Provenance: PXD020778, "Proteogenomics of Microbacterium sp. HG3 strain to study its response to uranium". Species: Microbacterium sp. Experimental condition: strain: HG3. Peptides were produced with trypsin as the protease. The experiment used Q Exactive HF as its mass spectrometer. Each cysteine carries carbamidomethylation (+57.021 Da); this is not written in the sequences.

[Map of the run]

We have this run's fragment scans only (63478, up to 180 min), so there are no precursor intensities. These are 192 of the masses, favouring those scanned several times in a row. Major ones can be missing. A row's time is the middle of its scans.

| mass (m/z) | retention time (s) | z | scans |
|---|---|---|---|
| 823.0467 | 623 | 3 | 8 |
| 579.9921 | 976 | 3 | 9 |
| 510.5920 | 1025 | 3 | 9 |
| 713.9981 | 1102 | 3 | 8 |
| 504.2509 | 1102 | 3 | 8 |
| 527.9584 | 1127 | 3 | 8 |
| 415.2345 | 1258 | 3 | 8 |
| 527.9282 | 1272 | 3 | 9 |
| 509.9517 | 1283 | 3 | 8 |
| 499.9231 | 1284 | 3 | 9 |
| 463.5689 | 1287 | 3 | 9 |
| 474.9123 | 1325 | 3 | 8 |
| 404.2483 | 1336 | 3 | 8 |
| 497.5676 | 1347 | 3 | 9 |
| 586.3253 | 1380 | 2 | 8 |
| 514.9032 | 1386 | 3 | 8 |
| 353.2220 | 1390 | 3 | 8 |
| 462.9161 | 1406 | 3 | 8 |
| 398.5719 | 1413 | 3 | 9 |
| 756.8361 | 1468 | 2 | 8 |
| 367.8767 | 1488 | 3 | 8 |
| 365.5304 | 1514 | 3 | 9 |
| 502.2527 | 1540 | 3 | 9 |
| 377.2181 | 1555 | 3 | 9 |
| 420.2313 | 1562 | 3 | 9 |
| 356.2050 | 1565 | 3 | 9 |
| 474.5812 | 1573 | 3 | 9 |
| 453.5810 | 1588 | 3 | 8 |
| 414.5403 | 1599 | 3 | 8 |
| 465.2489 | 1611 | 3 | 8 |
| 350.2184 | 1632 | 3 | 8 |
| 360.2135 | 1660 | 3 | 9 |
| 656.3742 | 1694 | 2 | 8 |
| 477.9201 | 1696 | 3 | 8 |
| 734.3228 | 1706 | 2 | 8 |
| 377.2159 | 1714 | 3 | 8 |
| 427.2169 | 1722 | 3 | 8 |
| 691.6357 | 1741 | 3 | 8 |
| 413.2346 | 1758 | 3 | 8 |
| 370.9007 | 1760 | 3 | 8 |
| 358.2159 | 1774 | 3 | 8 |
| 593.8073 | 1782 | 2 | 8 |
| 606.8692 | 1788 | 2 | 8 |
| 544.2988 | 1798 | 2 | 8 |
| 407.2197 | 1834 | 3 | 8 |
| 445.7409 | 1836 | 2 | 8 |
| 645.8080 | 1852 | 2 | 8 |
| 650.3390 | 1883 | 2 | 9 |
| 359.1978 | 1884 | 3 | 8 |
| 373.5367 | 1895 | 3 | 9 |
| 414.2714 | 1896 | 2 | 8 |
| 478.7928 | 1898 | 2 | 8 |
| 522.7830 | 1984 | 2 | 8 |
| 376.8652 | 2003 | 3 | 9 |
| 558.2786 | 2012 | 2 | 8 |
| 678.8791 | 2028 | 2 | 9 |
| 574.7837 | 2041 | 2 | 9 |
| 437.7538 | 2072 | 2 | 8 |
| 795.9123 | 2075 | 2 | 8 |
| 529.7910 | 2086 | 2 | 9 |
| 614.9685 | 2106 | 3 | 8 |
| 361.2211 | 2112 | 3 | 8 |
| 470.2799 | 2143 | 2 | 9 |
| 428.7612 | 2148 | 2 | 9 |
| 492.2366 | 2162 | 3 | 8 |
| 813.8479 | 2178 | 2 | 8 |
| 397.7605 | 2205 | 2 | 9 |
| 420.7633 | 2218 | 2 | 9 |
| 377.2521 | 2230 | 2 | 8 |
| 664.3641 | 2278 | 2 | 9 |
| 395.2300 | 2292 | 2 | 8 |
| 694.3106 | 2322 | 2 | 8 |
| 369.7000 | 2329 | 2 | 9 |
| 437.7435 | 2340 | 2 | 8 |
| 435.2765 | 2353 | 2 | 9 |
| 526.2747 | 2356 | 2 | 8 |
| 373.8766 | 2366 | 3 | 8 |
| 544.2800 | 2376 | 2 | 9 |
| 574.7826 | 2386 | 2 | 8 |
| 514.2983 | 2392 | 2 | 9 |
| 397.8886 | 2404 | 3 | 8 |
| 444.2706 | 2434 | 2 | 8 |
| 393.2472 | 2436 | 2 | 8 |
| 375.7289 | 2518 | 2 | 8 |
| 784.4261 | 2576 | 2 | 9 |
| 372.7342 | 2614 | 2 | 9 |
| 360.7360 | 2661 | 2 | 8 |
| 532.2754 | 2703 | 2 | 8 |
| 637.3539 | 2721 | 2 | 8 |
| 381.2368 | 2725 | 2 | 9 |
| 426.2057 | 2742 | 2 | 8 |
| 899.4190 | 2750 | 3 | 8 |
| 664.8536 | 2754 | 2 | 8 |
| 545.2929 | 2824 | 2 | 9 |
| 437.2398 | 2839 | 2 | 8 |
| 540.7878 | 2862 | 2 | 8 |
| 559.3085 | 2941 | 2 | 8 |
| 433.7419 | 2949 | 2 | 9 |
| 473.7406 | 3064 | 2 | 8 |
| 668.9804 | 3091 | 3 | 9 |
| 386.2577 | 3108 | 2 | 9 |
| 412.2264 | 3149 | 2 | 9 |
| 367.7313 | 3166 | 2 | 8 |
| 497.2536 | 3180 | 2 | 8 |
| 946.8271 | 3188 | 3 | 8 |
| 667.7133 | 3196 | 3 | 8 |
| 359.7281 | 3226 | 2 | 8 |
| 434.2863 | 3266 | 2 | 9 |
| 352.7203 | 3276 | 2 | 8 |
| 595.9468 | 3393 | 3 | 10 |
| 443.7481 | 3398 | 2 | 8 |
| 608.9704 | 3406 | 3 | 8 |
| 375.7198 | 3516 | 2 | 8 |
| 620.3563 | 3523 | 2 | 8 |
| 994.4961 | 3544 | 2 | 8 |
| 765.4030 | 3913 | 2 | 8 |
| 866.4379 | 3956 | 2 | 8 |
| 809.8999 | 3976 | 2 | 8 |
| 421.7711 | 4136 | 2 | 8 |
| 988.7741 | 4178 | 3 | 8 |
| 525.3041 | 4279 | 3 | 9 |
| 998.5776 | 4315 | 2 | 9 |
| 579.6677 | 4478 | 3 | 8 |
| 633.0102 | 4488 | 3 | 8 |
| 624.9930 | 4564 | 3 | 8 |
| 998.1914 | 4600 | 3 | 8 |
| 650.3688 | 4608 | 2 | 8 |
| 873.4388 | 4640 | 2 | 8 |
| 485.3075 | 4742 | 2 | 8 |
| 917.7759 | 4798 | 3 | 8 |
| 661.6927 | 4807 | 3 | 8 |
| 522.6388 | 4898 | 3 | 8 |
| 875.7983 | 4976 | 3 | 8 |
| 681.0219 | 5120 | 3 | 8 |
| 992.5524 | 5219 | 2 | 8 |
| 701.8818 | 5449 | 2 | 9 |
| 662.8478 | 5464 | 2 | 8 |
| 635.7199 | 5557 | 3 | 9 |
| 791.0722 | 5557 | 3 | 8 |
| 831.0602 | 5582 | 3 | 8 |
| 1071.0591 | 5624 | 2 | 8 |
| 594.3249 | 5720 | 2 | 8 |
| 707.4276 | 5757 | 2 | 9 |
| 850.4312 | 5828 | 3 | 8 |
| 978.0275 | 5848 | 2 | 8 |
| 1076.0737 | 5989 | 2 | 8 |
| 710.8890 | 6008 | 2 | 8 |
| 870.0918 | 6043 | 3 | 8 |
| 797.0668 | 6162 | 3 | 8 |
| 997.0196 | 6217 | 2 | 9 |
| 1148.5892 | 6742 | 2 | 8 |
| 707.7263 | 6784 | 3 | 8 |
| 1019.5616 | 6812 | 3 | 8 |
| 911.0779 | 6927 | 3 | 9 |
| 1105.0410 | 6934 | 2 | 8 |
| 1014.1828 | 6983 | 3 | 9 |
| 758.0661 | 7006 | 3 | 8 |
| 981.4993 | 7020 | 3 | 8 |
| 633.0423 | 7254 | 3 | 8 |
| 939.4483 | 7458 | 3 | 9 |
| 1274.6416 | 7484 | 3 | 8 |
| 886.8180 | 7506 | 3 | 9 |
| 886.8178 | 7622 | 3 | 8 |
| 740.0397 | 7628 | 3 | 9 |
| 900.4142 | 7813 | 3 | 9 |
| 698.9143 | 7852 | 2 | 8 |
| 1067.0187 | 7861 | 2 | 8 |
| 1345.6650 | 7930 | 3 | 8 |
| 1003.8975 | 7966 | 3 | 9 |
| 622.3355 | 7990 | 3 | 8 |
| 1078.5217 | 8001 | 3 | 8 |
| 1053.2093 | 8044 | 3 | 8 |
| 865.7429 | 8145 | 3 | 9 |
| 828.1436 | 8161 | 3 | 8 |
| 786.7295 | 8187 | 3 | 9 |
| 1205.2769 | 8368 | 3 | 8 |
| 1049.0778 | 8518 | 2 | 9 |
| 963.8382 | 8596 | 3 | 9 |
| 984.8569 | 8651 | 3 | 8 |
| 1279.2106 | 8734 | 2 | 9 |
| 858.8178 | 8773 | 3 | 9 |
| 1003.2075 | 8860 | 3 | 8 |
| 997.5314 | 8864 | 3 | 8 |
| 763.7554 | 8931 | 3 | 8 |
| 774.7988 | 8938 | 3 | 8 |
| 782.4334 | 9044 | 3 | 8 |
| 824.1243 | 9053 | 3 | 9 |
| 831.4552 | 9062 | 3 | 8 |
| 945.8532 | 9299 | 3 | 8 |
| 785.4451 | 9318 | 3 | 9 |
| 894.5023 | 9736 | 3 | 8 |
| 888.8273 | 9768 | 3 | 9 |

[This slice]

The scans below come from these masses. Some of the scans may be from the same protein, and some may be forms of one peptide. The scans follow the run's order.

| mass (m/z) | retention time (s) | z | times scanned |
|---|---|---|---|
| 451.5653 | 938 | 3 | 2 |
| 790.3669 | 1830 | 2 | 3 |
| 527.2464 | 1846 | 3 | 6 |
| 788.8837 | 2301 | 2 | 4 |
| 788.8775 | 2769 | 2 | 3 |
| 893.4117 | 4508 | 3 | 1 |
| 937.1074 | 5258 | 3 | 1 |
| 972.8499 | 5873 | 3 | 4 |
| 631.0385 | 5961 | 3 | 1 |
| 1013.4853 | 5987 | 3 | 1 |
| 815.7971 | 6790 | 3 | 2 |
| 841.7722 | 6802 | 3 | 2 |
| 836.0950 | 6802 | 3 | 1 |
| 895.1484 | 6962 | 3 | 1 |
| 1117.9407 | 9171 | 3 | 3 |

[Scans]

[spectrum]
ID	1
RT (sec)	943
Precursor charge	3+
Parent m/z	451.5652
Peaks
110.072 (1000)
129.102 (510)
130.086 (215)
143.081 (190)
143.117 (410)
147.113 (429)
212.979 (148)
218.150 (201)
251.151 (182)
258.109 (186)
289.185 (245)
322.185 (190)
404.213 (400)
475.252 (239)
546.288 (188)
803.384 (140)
Fragment matches: 147.113 = y1; 218.150 = y2; 289.185 = y3; 404.213 = y4; 475.252 = y5; 546.288 = y6; 803.384 = y9; 129.102 = y1-18; 130.086 = y1-17; 143.117 = a2; 143.081 = internal AA; 251.151 = internal LH; 258.109 = internal ADA; 322.185 = internal ALH; 110.072 = imm(H)
Peptide: VALHEADAAADAAK - 99%

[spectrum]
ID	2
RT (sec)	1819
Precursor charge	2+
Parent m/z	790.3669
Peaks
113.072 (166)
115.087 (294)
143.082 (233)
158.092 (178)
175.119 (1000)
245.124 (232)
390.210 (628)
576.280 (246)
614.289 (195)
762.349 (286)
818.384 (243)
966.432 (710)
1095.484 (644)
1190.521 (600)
Fragment matches: 175.119 = y1; 390.210 = y3; 576.280 = y5; 762.349 = y6; 966.432 = y8; 1095.484 = y9; 143.082 = b2; 614.289 = b6; 818.384 = b8; 1190.521 = b11; 158.092 = y1-17; 245.124 = y2-17; 115.087 = a2
Peptide: AAADREGFWGEQSR - 99%

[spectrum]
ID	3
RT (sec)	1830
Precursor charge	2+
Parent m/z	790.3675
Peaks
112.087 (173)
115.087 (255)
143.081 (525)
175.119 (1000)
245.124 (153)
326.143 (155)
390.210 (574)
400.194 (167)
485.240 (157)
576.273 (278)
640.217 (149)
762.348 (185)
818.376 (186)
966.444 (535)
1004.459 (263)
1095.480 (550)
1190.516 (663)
The same precursor as scan 2 and at about the same time. Recurring here: that scan's b8, b11, y1, y3, y5, y6, y8 and y9.
Fragment matches: 175.119 = y1; 390.210 = y3; 576.273 = y5; 762.348 = y6; 966.444 = y8; 1095.480 = y9; 143.081 = b2; 485.240 = b5; 818.376 = b8; 1004.459 = b9; 1190.516 = b11; 245.124 = y2-17; 115.087 = a2; 112.087 = imm(R-17)
Peptide: AAADREGFWGEQSR - 99%

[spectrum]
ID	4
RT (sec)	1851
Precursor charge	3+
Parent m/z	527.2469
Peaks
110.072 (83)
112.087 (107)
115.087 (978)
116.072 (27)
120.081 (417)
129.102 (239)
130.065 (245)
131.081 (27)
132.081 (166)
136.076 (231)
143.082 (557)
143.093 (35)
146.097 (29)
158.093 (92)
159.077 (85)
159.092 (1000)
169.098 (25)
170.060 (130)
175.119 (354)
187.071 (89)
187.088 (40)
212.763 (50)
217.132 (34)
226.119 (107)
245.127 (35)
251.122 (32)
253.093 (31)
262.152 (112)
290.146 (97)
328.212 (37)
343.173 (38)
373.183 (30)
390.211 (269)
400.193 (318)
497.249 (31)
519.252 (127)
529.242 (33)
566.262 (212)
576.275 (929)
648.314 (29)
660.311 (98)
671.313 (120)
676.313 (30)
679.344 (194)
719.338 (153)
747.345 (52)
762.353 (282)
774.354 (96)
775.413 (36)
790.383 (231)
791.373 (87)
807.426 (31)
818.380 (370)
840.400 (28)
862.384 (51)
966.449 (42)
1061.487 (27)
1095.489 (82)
The same neutral mass as scan 2, in a different charge state. The peaks in common include that scan's b2, b8, y1, y3, y5, y6, y8 and y9.
Fragment matches: 175.119 = y1; 262.152 = y2; 390.211 = y3; 519.252 = y4; 576.275 = y5; 762.353 = y6; 966.449 = y8; 1095.489 = y9; 143.082 = b2; 671.313 = b7; 818.380 = b8; 1061.487 = b10; 158.093 = y1-17; 245.127 = y2-17; 373.183 = y3-17; 251.122 = y4-18^2; 115.087 = a2; 790.383 = a8; 159.077 = internal AD-28; 187.071 = internal AD; 343.173 = internal ADR; 112.087 = imm(R-17); 120.081 = imm(F); 159.092 = imm(W)
Peptide: AAADREGFWGEQSR - 99%
Another precursor seems to contribute: RQDPYNKLFEDR [z=3] - 290.146 = y2; 400.193 = b3; 497.249 = b4; 566.262 = y4; 660.311 = b5; 679.344 = y5; 774.354 = b6

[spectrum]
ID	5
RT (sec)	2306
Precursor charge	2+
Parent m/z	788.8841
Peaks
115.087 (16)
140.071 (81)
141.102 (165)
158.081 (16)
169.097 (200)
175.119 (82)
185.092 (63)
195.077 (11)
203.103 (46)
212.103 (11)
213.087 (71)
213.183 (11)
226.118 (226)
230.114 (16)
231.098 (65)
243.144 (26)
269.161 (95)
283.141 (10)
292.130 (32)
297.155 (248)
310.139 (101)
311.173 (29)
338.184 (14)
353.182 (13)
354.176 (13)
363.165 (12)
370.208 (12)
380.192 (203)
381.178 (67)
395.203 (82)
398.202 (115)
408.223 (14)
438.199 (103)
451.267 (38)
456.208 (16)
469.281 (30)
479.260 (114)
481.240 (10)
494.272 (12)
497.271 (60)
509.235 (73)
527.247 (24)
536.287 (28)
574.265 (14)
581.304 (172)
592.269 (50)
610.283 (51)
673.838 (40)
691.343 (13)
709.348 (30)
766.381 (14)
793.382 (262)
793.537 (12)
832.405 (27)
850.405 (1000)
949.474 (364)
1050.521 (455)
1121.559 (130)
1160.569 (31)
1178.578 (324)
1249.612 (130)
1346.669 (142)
Fragment matches: 175.119 = y1; 338.184 = y2; 395.203 = y3; 494.272 = y4; 581.304 = y5; 793.382 = y7; 850.405 = y8; 949.474 = y9; 1050.521 = y10; 1121.559 = y11; 1178.578 = y12; 1249.612 = y13; 1346.669 = y14; 673.838 = y14^2; 231.098 = b2; 456.208 = b5; 527.247 = b6; 1160.569 = y12-18; 213.087 = b2-18; 310.139 = b3-18; 381.178 = b4-18; 438.199 = b5-18; 509.235 = b6-18; 610.283 = b7-18; 709.348 = b8-18; 203.103 = a2; 141.102 = internal PA-28; 169.097 = internal PA; 212.103 = internal GAT-18; 226.118 = internal PAG; 230.114 = internal GAT; 297.155 = internal PAGA; 398.202 = internal PAGAT; 497.271 = internal PAGATV
Peptide: ETPAGATVGPDSVGYR - 99%

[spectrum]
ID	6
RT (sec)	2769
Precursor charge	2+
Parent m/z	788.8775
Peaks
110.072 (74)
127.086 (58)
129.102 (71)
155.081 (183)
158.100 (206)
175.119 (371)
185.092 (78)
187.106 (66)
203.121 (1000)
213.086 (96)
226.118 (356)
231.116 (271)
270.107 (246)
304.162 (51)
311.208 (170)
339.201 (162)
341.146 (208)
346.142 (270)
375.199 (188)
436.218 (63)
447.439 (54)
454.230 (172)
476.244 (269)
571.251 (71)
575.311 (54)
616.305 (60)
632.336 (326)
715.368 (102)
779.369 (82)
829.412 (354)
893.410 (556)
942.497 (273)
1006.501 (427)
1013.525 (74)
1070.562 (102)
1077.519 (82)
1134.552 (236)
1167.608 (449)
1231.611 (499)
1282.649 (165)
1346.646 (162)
Fragment matches: 175.119 = y1; 304.162 = y2; 375.199 = y3; 476.244 = y4; 575.311 = y5; 632.336 = y6; 779.369 = y7; 893.410 = y8; 1006.501 = y9; 1077.519 = y10; 1134.552 = y11; 1231.611 = y12; 616.305 = y12^2; 1346.646 = y13; 231.116 = b2; 346.142 = b3; 571.251 = b6; 715.368 = y7-64; 829.412 = y8-64; 942.497 = y9-64; 1070.562 = y11-64; 1167.608 = y12-64; 203.121 = a2; 127.086 = internal PG-28; 155.081 = internal PG; 185.092 = internal DP-28; 213.086 = internal DP; 226.118 = internal PGA; 270.107 = internal DPG; 339.201 = internal PGAL; 341.146 = internal DPGA
Peptide: MVDPGALNM[Oxidation]GVTAER - 99%
Protein: Thiolase family protein (NMQ05_08500, A0ACD4BAB6, Microbacterium maritypicum)

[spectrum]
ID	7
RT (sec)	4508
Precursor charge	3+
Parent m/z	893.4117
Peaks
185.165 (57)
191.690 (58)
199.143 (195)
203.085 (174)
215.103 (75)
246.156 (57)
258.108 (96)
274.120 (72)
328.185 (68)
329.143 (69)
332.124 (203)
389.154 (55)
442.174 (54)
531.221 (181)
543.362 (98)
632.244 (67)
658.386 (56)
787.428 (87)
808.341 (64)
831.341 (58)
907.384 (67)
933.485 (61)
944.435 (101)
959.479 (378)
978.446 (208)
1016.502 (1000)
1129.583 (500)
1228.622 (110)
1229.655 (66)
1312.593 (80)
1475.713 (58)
Fragment matches: 246.156 = y2; 543.362 = y5; 658.386 = y6; 787.428 = y7; 959.479 = y9; 1016.502 = y10; 1129.583 = y11; 203.085 = b2; 274.120 = b3; 389.154 = b4; 531.221 = b6; 442.174 = b5-18; 258.108 = internal QE; 329.143 = internal AQE
Peptide: AMADAAAQEQTGM[Oxidation]SAVLGGDEDALLAR - 90%

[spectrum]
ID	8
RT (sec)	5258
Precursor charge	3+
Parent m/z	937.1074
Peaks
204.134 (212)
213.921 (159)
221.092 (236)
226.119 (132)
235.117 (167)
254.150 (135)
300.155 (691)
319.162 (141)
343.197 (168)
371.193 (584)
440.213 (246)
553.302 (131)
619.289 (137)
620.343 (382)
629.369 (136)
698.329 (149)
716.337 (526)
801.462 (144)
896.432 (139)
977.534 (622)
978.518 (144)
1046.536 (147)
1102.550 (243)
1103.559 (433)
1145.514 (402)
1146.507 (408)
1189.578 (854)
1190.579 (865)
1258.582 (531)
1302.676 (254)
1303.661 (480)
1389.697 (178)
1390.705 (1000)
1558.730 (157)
Fragment matches: 204.134 = y2; 319.162 = y3; 619.289 = y5; 716.337 = y6; 1145.514 = y9; 1258.582 = y10; 1558.730 = y14; 221.092 = b2; 698.329 = y6-18; 343.197 = internal GLTA; 1146.507 = y9 M+1
Peptide: YGLTAMCVGLGQGGSVIWENPHYDGK - 90%
Protein: Thiolase family protein (NMQ05_08500, A0ACD4BAB6, Microbacterium maritypicum)
Another precursor seems to contribute: ALDALSLSGDEATGANIVR [z=2] - 300.155 = b3; 371.193 = b4; 629.369 = y6; 801.462 = y8; 1102.550 = y11; 1189.578 = y12; 1389.697 = y14

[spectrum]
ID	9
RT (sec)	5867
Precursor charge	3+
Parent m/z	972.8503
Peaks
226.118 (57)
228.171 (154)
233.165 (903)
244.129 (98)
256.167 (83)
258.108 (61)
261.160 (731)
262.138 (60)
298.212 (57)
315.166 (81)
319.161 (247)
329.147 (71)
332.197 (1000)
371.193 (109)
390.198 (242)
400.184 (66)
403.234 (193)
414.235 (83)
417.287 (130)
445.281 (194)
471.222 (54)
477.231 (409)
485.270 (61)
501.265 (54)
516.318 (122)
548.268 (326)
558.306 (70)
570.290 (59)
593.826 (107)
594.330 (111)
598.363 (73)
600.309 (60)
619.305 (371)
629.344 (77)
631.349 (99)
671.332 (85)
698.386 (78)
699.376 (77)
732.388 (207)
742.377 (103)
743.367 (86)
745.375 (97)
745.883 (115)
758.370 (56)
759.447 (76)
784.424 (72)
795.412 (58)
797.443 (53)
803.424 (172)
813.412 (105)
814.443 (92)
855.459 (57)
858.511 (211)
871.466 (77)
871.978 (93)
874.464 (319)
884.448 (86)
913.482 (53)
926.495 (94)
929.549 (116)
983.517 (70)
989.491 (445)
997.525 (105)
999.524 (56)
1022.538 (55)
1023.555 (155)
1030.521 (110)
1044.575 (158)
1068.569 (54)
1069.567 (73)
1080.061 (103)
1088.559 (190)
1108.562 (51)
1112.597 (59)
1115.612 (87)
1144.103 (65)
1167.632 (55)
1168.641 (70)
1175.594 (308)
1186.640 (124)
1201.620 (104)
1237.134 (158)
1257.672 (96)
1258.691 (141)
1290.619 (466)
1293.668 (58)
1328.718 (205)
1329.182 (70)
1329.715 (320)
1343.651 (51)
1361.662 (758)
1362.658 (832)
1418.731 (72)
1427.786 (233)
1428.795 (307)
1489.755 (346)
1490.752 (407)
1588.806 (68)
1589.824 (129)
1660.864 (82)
Fragment matches: 262.138 = y2; 319.161 = y3; 390.198 = y4; 477.231 = y5; 548.268 = y6; 619.305 = y7; 732.388 = y8; 803.424 = y9; 874.464 = y10; 989.491 = y11; 1088.559 = y12; 1175.594 = y13; 1290.619 = y14; 1361.662 = y15; 1489.755 = y16; 745.375 = y16^2; 1588.806 = y17; 261.160 = b2; 332.197 = b3; 445.281 = b4; 516.318 = b5; 631.349 = b6; 759.447 = b7; 858.511 = b8; 929.549 = b9; 1044.575 = b10; 1115.612 = b11; 558.306 = b11^2; 1186.640 = b12; 593.826 = b12^2; 1257.672 = b13; 629.344 = b13^2; 1328.718 = b14; 1427.786 = b15; 871.466 = b18^2; 244.129 = y2-18; 1343.651 = y15-18; 1168.641 = b12-18; 233.165 = a2; 417.287 = a4; 228.171 = internal KV; 256.167 = internal ALA; 258.108 = internal ADA; 298.212 = internal IAL; 315.166 = internal ADK; 329.147 = internal ADAA; 371.193 = internal ALAD; 414.235 = internal ADKV; 594.330 = b12^2 M+1; 745.883 = y16^2 M+1; 1329.715 = b14 M+1; 1362.658 = y15 M+1; 1428.795 = b15 M+1; 1490.752 = y16 M+1
Peptide: FIALADKVADAAAAVKADSVDAALAASAGDK - 99%

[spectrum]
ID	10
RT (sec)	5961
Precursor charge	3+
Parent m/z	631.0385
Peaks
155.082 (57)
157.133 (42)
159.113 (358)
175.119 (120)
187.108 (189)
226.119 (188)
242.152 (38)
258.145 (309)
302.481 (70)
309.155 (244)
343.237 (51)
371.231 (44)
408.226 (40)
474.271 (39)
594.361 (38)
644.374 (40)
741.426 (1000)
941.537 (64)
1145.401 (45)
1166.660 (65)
Fragment matches: 175.119 = y1; 474.271 = y4; 644.374 = y6; 741.426 = y7; 941.537 = y9; 1166.660 = y11; 187.108 = b2; 258.145 = b3; 371.231 = b4; 594.361 = b7-18; 159.113 = a2; 343.237 = a4; 155.082 = internal PG; 226.119 = internal PQ; 242.152 = internal LAG
Peptide: SVAILAGLPQTVPGLAVER - 99%
Protein: Thiolase family protein (NMQ05_08500, A0ACD4BAB6, Microbacterium maritypicum)

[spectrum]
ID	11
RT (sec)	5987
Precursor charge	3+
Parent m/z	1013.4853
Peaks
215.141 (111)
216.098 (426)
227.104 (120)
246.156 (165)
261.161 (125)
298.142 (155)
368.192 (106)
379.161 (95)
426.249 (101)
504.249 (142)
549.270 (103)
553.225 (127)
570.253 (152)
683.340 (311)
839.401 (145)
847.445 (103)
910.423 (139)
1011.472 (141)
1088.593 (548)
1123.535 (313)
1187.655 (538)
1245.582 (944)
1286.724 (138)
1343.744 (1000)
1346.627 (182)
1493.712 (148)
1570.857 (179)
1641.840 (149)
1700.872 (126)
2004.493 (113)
Fragment matches: 246.156 = y2; 504.249 = y4; 839.401 = y7; 910.423 = y8; 1011.472 = y9; 1245.582 = y11; 1346.627 = y12; 1493.712 = y13; 1123.535 = y19^2; 549.270 = b5; 368.192 = b4-18; 379.161 = internal TNY
Peptide: GLTNYWGYNTLNFFTPHTAYATEEAR via the M+1 peak - 90%
Protein: Glycogen debranching protein GlgX (glgX, A0ACD4B1J9, Microbacterium maritypicum)

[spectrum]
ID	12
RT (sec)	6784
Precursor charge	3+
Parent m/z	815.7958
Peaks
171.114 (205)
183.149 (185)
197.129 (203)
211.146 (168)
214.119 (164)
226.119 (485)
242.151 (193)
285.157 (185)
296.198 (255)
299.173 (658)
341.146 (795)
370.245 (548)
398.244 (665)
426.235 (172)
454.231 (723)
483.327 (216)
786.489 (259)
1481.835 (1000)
Fragment matches: 786.489 = y7; 1481.835 = y13; 242.151 = b3; 299.173 = b4; 398.244 = b5; 370.245 = a5; 341.146 = internal PQD; 454.231 = internal LPQD
Peptide: GALGVLPQDLPLQELDAAIREVK - 60%

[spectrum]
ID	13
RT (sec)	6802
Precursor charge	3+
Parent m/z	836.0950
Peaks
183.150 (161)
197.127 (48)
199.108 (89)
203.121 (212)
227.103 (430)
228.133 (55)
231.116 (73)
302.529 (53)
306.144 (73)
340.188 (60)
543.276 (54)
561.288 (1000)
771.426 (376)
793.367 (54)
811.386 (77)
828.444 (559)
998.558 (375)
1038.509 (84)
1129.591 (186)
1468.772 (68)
Fragment matches: 561.288 = y5; 771.426 = y7; 828.444 = y8; 998.558 = y10; 1129.591 = y11; 1468.772 = y14; 231.116 = b2; 811.386 = b8; 1038.509 = b10; 543.276 = y5-18; 793.367 = b8-18; 203.121 = a2; 199.108 = internal PE-28; 227.103 = internal PE; 228.133 = internal VQ; 306.144 = internal SFA; 340.188 = internal PEI
Peptide: MVSFAFAGVQPEIMGIGPIPSTEK - 90%
Protein: Thiolase family protein (NMQ05_08500, A0ACD4BAB6, Microbacterium maritypicum)

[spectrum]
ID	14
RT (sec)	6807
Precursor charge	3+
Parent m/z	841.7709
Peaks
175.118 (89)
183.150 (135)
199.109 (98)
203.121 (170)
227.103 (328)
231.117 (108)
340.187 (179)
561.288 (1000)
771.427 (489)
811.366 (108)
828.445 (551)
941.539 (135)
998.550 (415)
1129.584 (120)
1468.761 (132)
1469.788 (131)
Fragment matches: 561.288 = y5; 771.427 = y7; 828.445 = y8; 941.539 = y9; 998.550 = y10; 1129.584 = y11; 1468.761 = y14; 199.109 = internal PE-28; 227.103 = internal PE; 340.187 = internal PEI
Peptide: M[Oxidation]VSFAFAGVQPEIMGIGPIPSTEK via the M+1 peak - 75% or MVSFAFAGVQPEIM[Oxidation]GIGPIPSTEK via the M+1 peak - 15%
Same sequence; the site is what is uncertain.
Protein: Thiolase family protein (NMQ05_08500, A0ACD4BAB6, Microbacterium maritypicum)

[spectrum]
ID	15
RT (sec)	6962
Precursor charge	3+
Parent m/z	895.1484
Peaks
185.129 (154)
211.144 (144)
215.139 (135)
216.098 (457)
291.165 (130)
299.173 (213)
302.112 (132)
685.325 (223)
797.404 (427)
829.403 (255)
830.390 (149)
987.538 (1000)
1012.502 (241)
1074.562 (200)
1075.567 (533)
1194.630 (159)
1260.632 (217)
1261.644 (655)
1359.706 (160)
Fragment matches: nothing assigned
Peptide: none found

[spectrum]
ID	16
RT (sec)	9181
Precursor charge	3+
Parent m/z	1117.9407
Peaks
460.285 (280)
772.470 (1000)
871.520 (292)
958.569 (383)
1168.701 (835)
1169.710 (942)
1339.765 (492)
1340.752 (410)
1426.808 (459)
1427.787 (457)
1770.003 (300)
Fragment matches: 460.285 = y4; 772.470 = y8; 871.520 = y9; 958.569 = y10; 1168.701 = y12; 1339.765 = y14; 1426.808 = y15; 1169.710 = y12 M+1
Peptide: ADVMDLLAPLGPVYQAGTLSGNPLSVAAGLATLR - 60%

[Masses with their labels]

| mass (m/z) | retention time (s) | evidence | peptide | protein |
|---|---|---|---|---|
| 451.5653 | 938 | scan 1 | VALHEADAAADAAK | - |
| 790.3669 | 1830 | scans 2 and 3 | AAADREGFWGEQSR | - |
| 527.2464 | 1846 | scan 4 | AAADREGFWGEQSR | - |
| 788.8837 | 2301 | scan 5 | ETPAGATVGPDSVGYR | - |
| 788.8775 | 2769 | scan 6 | MVDPGALNM[Oxidation]GVTAER | Thiolase family protein (A0ACD4BAB6) |
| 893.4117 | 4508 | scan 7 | AMADAAAQEQTGM[Oxidation]SAVLGGDEDALLAR | - |
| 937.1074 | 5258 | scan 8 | YGLTAMCVGLGQGGSVIWENPHYDGK | Thiolase family protein (A0ACD4BAB6) |
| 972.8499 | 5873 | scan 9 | FIALADKVADAAAAVKADSVDAALAASAGDK | - |
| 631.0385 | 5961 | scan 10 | SVAILAGLPQTVPGLAVER | Thiolase family protein (A0ACD4BAB6) |
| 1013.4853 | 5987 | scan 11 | GLTNYWGYNTLNFFTPHTAYATEEAR via the M+1 peak | glgX |
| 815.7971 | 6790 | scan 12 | GALGVLPQDLPLQELDAAIREVK (uncertain) | - |
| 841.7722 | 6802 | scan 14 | M[Oxidation]VSFAFAGVQPEIMGIGPIPSTEK via the M+1 peak (site uncertain) | Thiolase family protein (A0ACD4BAB6) |
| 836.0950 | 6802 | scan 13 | MVSFAFAGVQPEIMGIGPIPSTEK | Thiolase family protein (A0ACD4BAB6) |
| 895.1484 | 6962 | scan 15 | unlabelled | - |
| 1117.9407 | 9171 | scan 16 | ADVMDLLAPLGPVYQAGTLSGNPLSVAAGLATLR (uncertain) | - |

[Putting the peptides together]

- Scans 6, 8, 10, 13 and 14: 4 peptides of Thiolase family protein (NMQ05_08500, A0ACD4BAB6, Microbacterium maritypicum). These scans cover residues 75-93, 145-159, 273-296 and 373-398 of its 401 residues.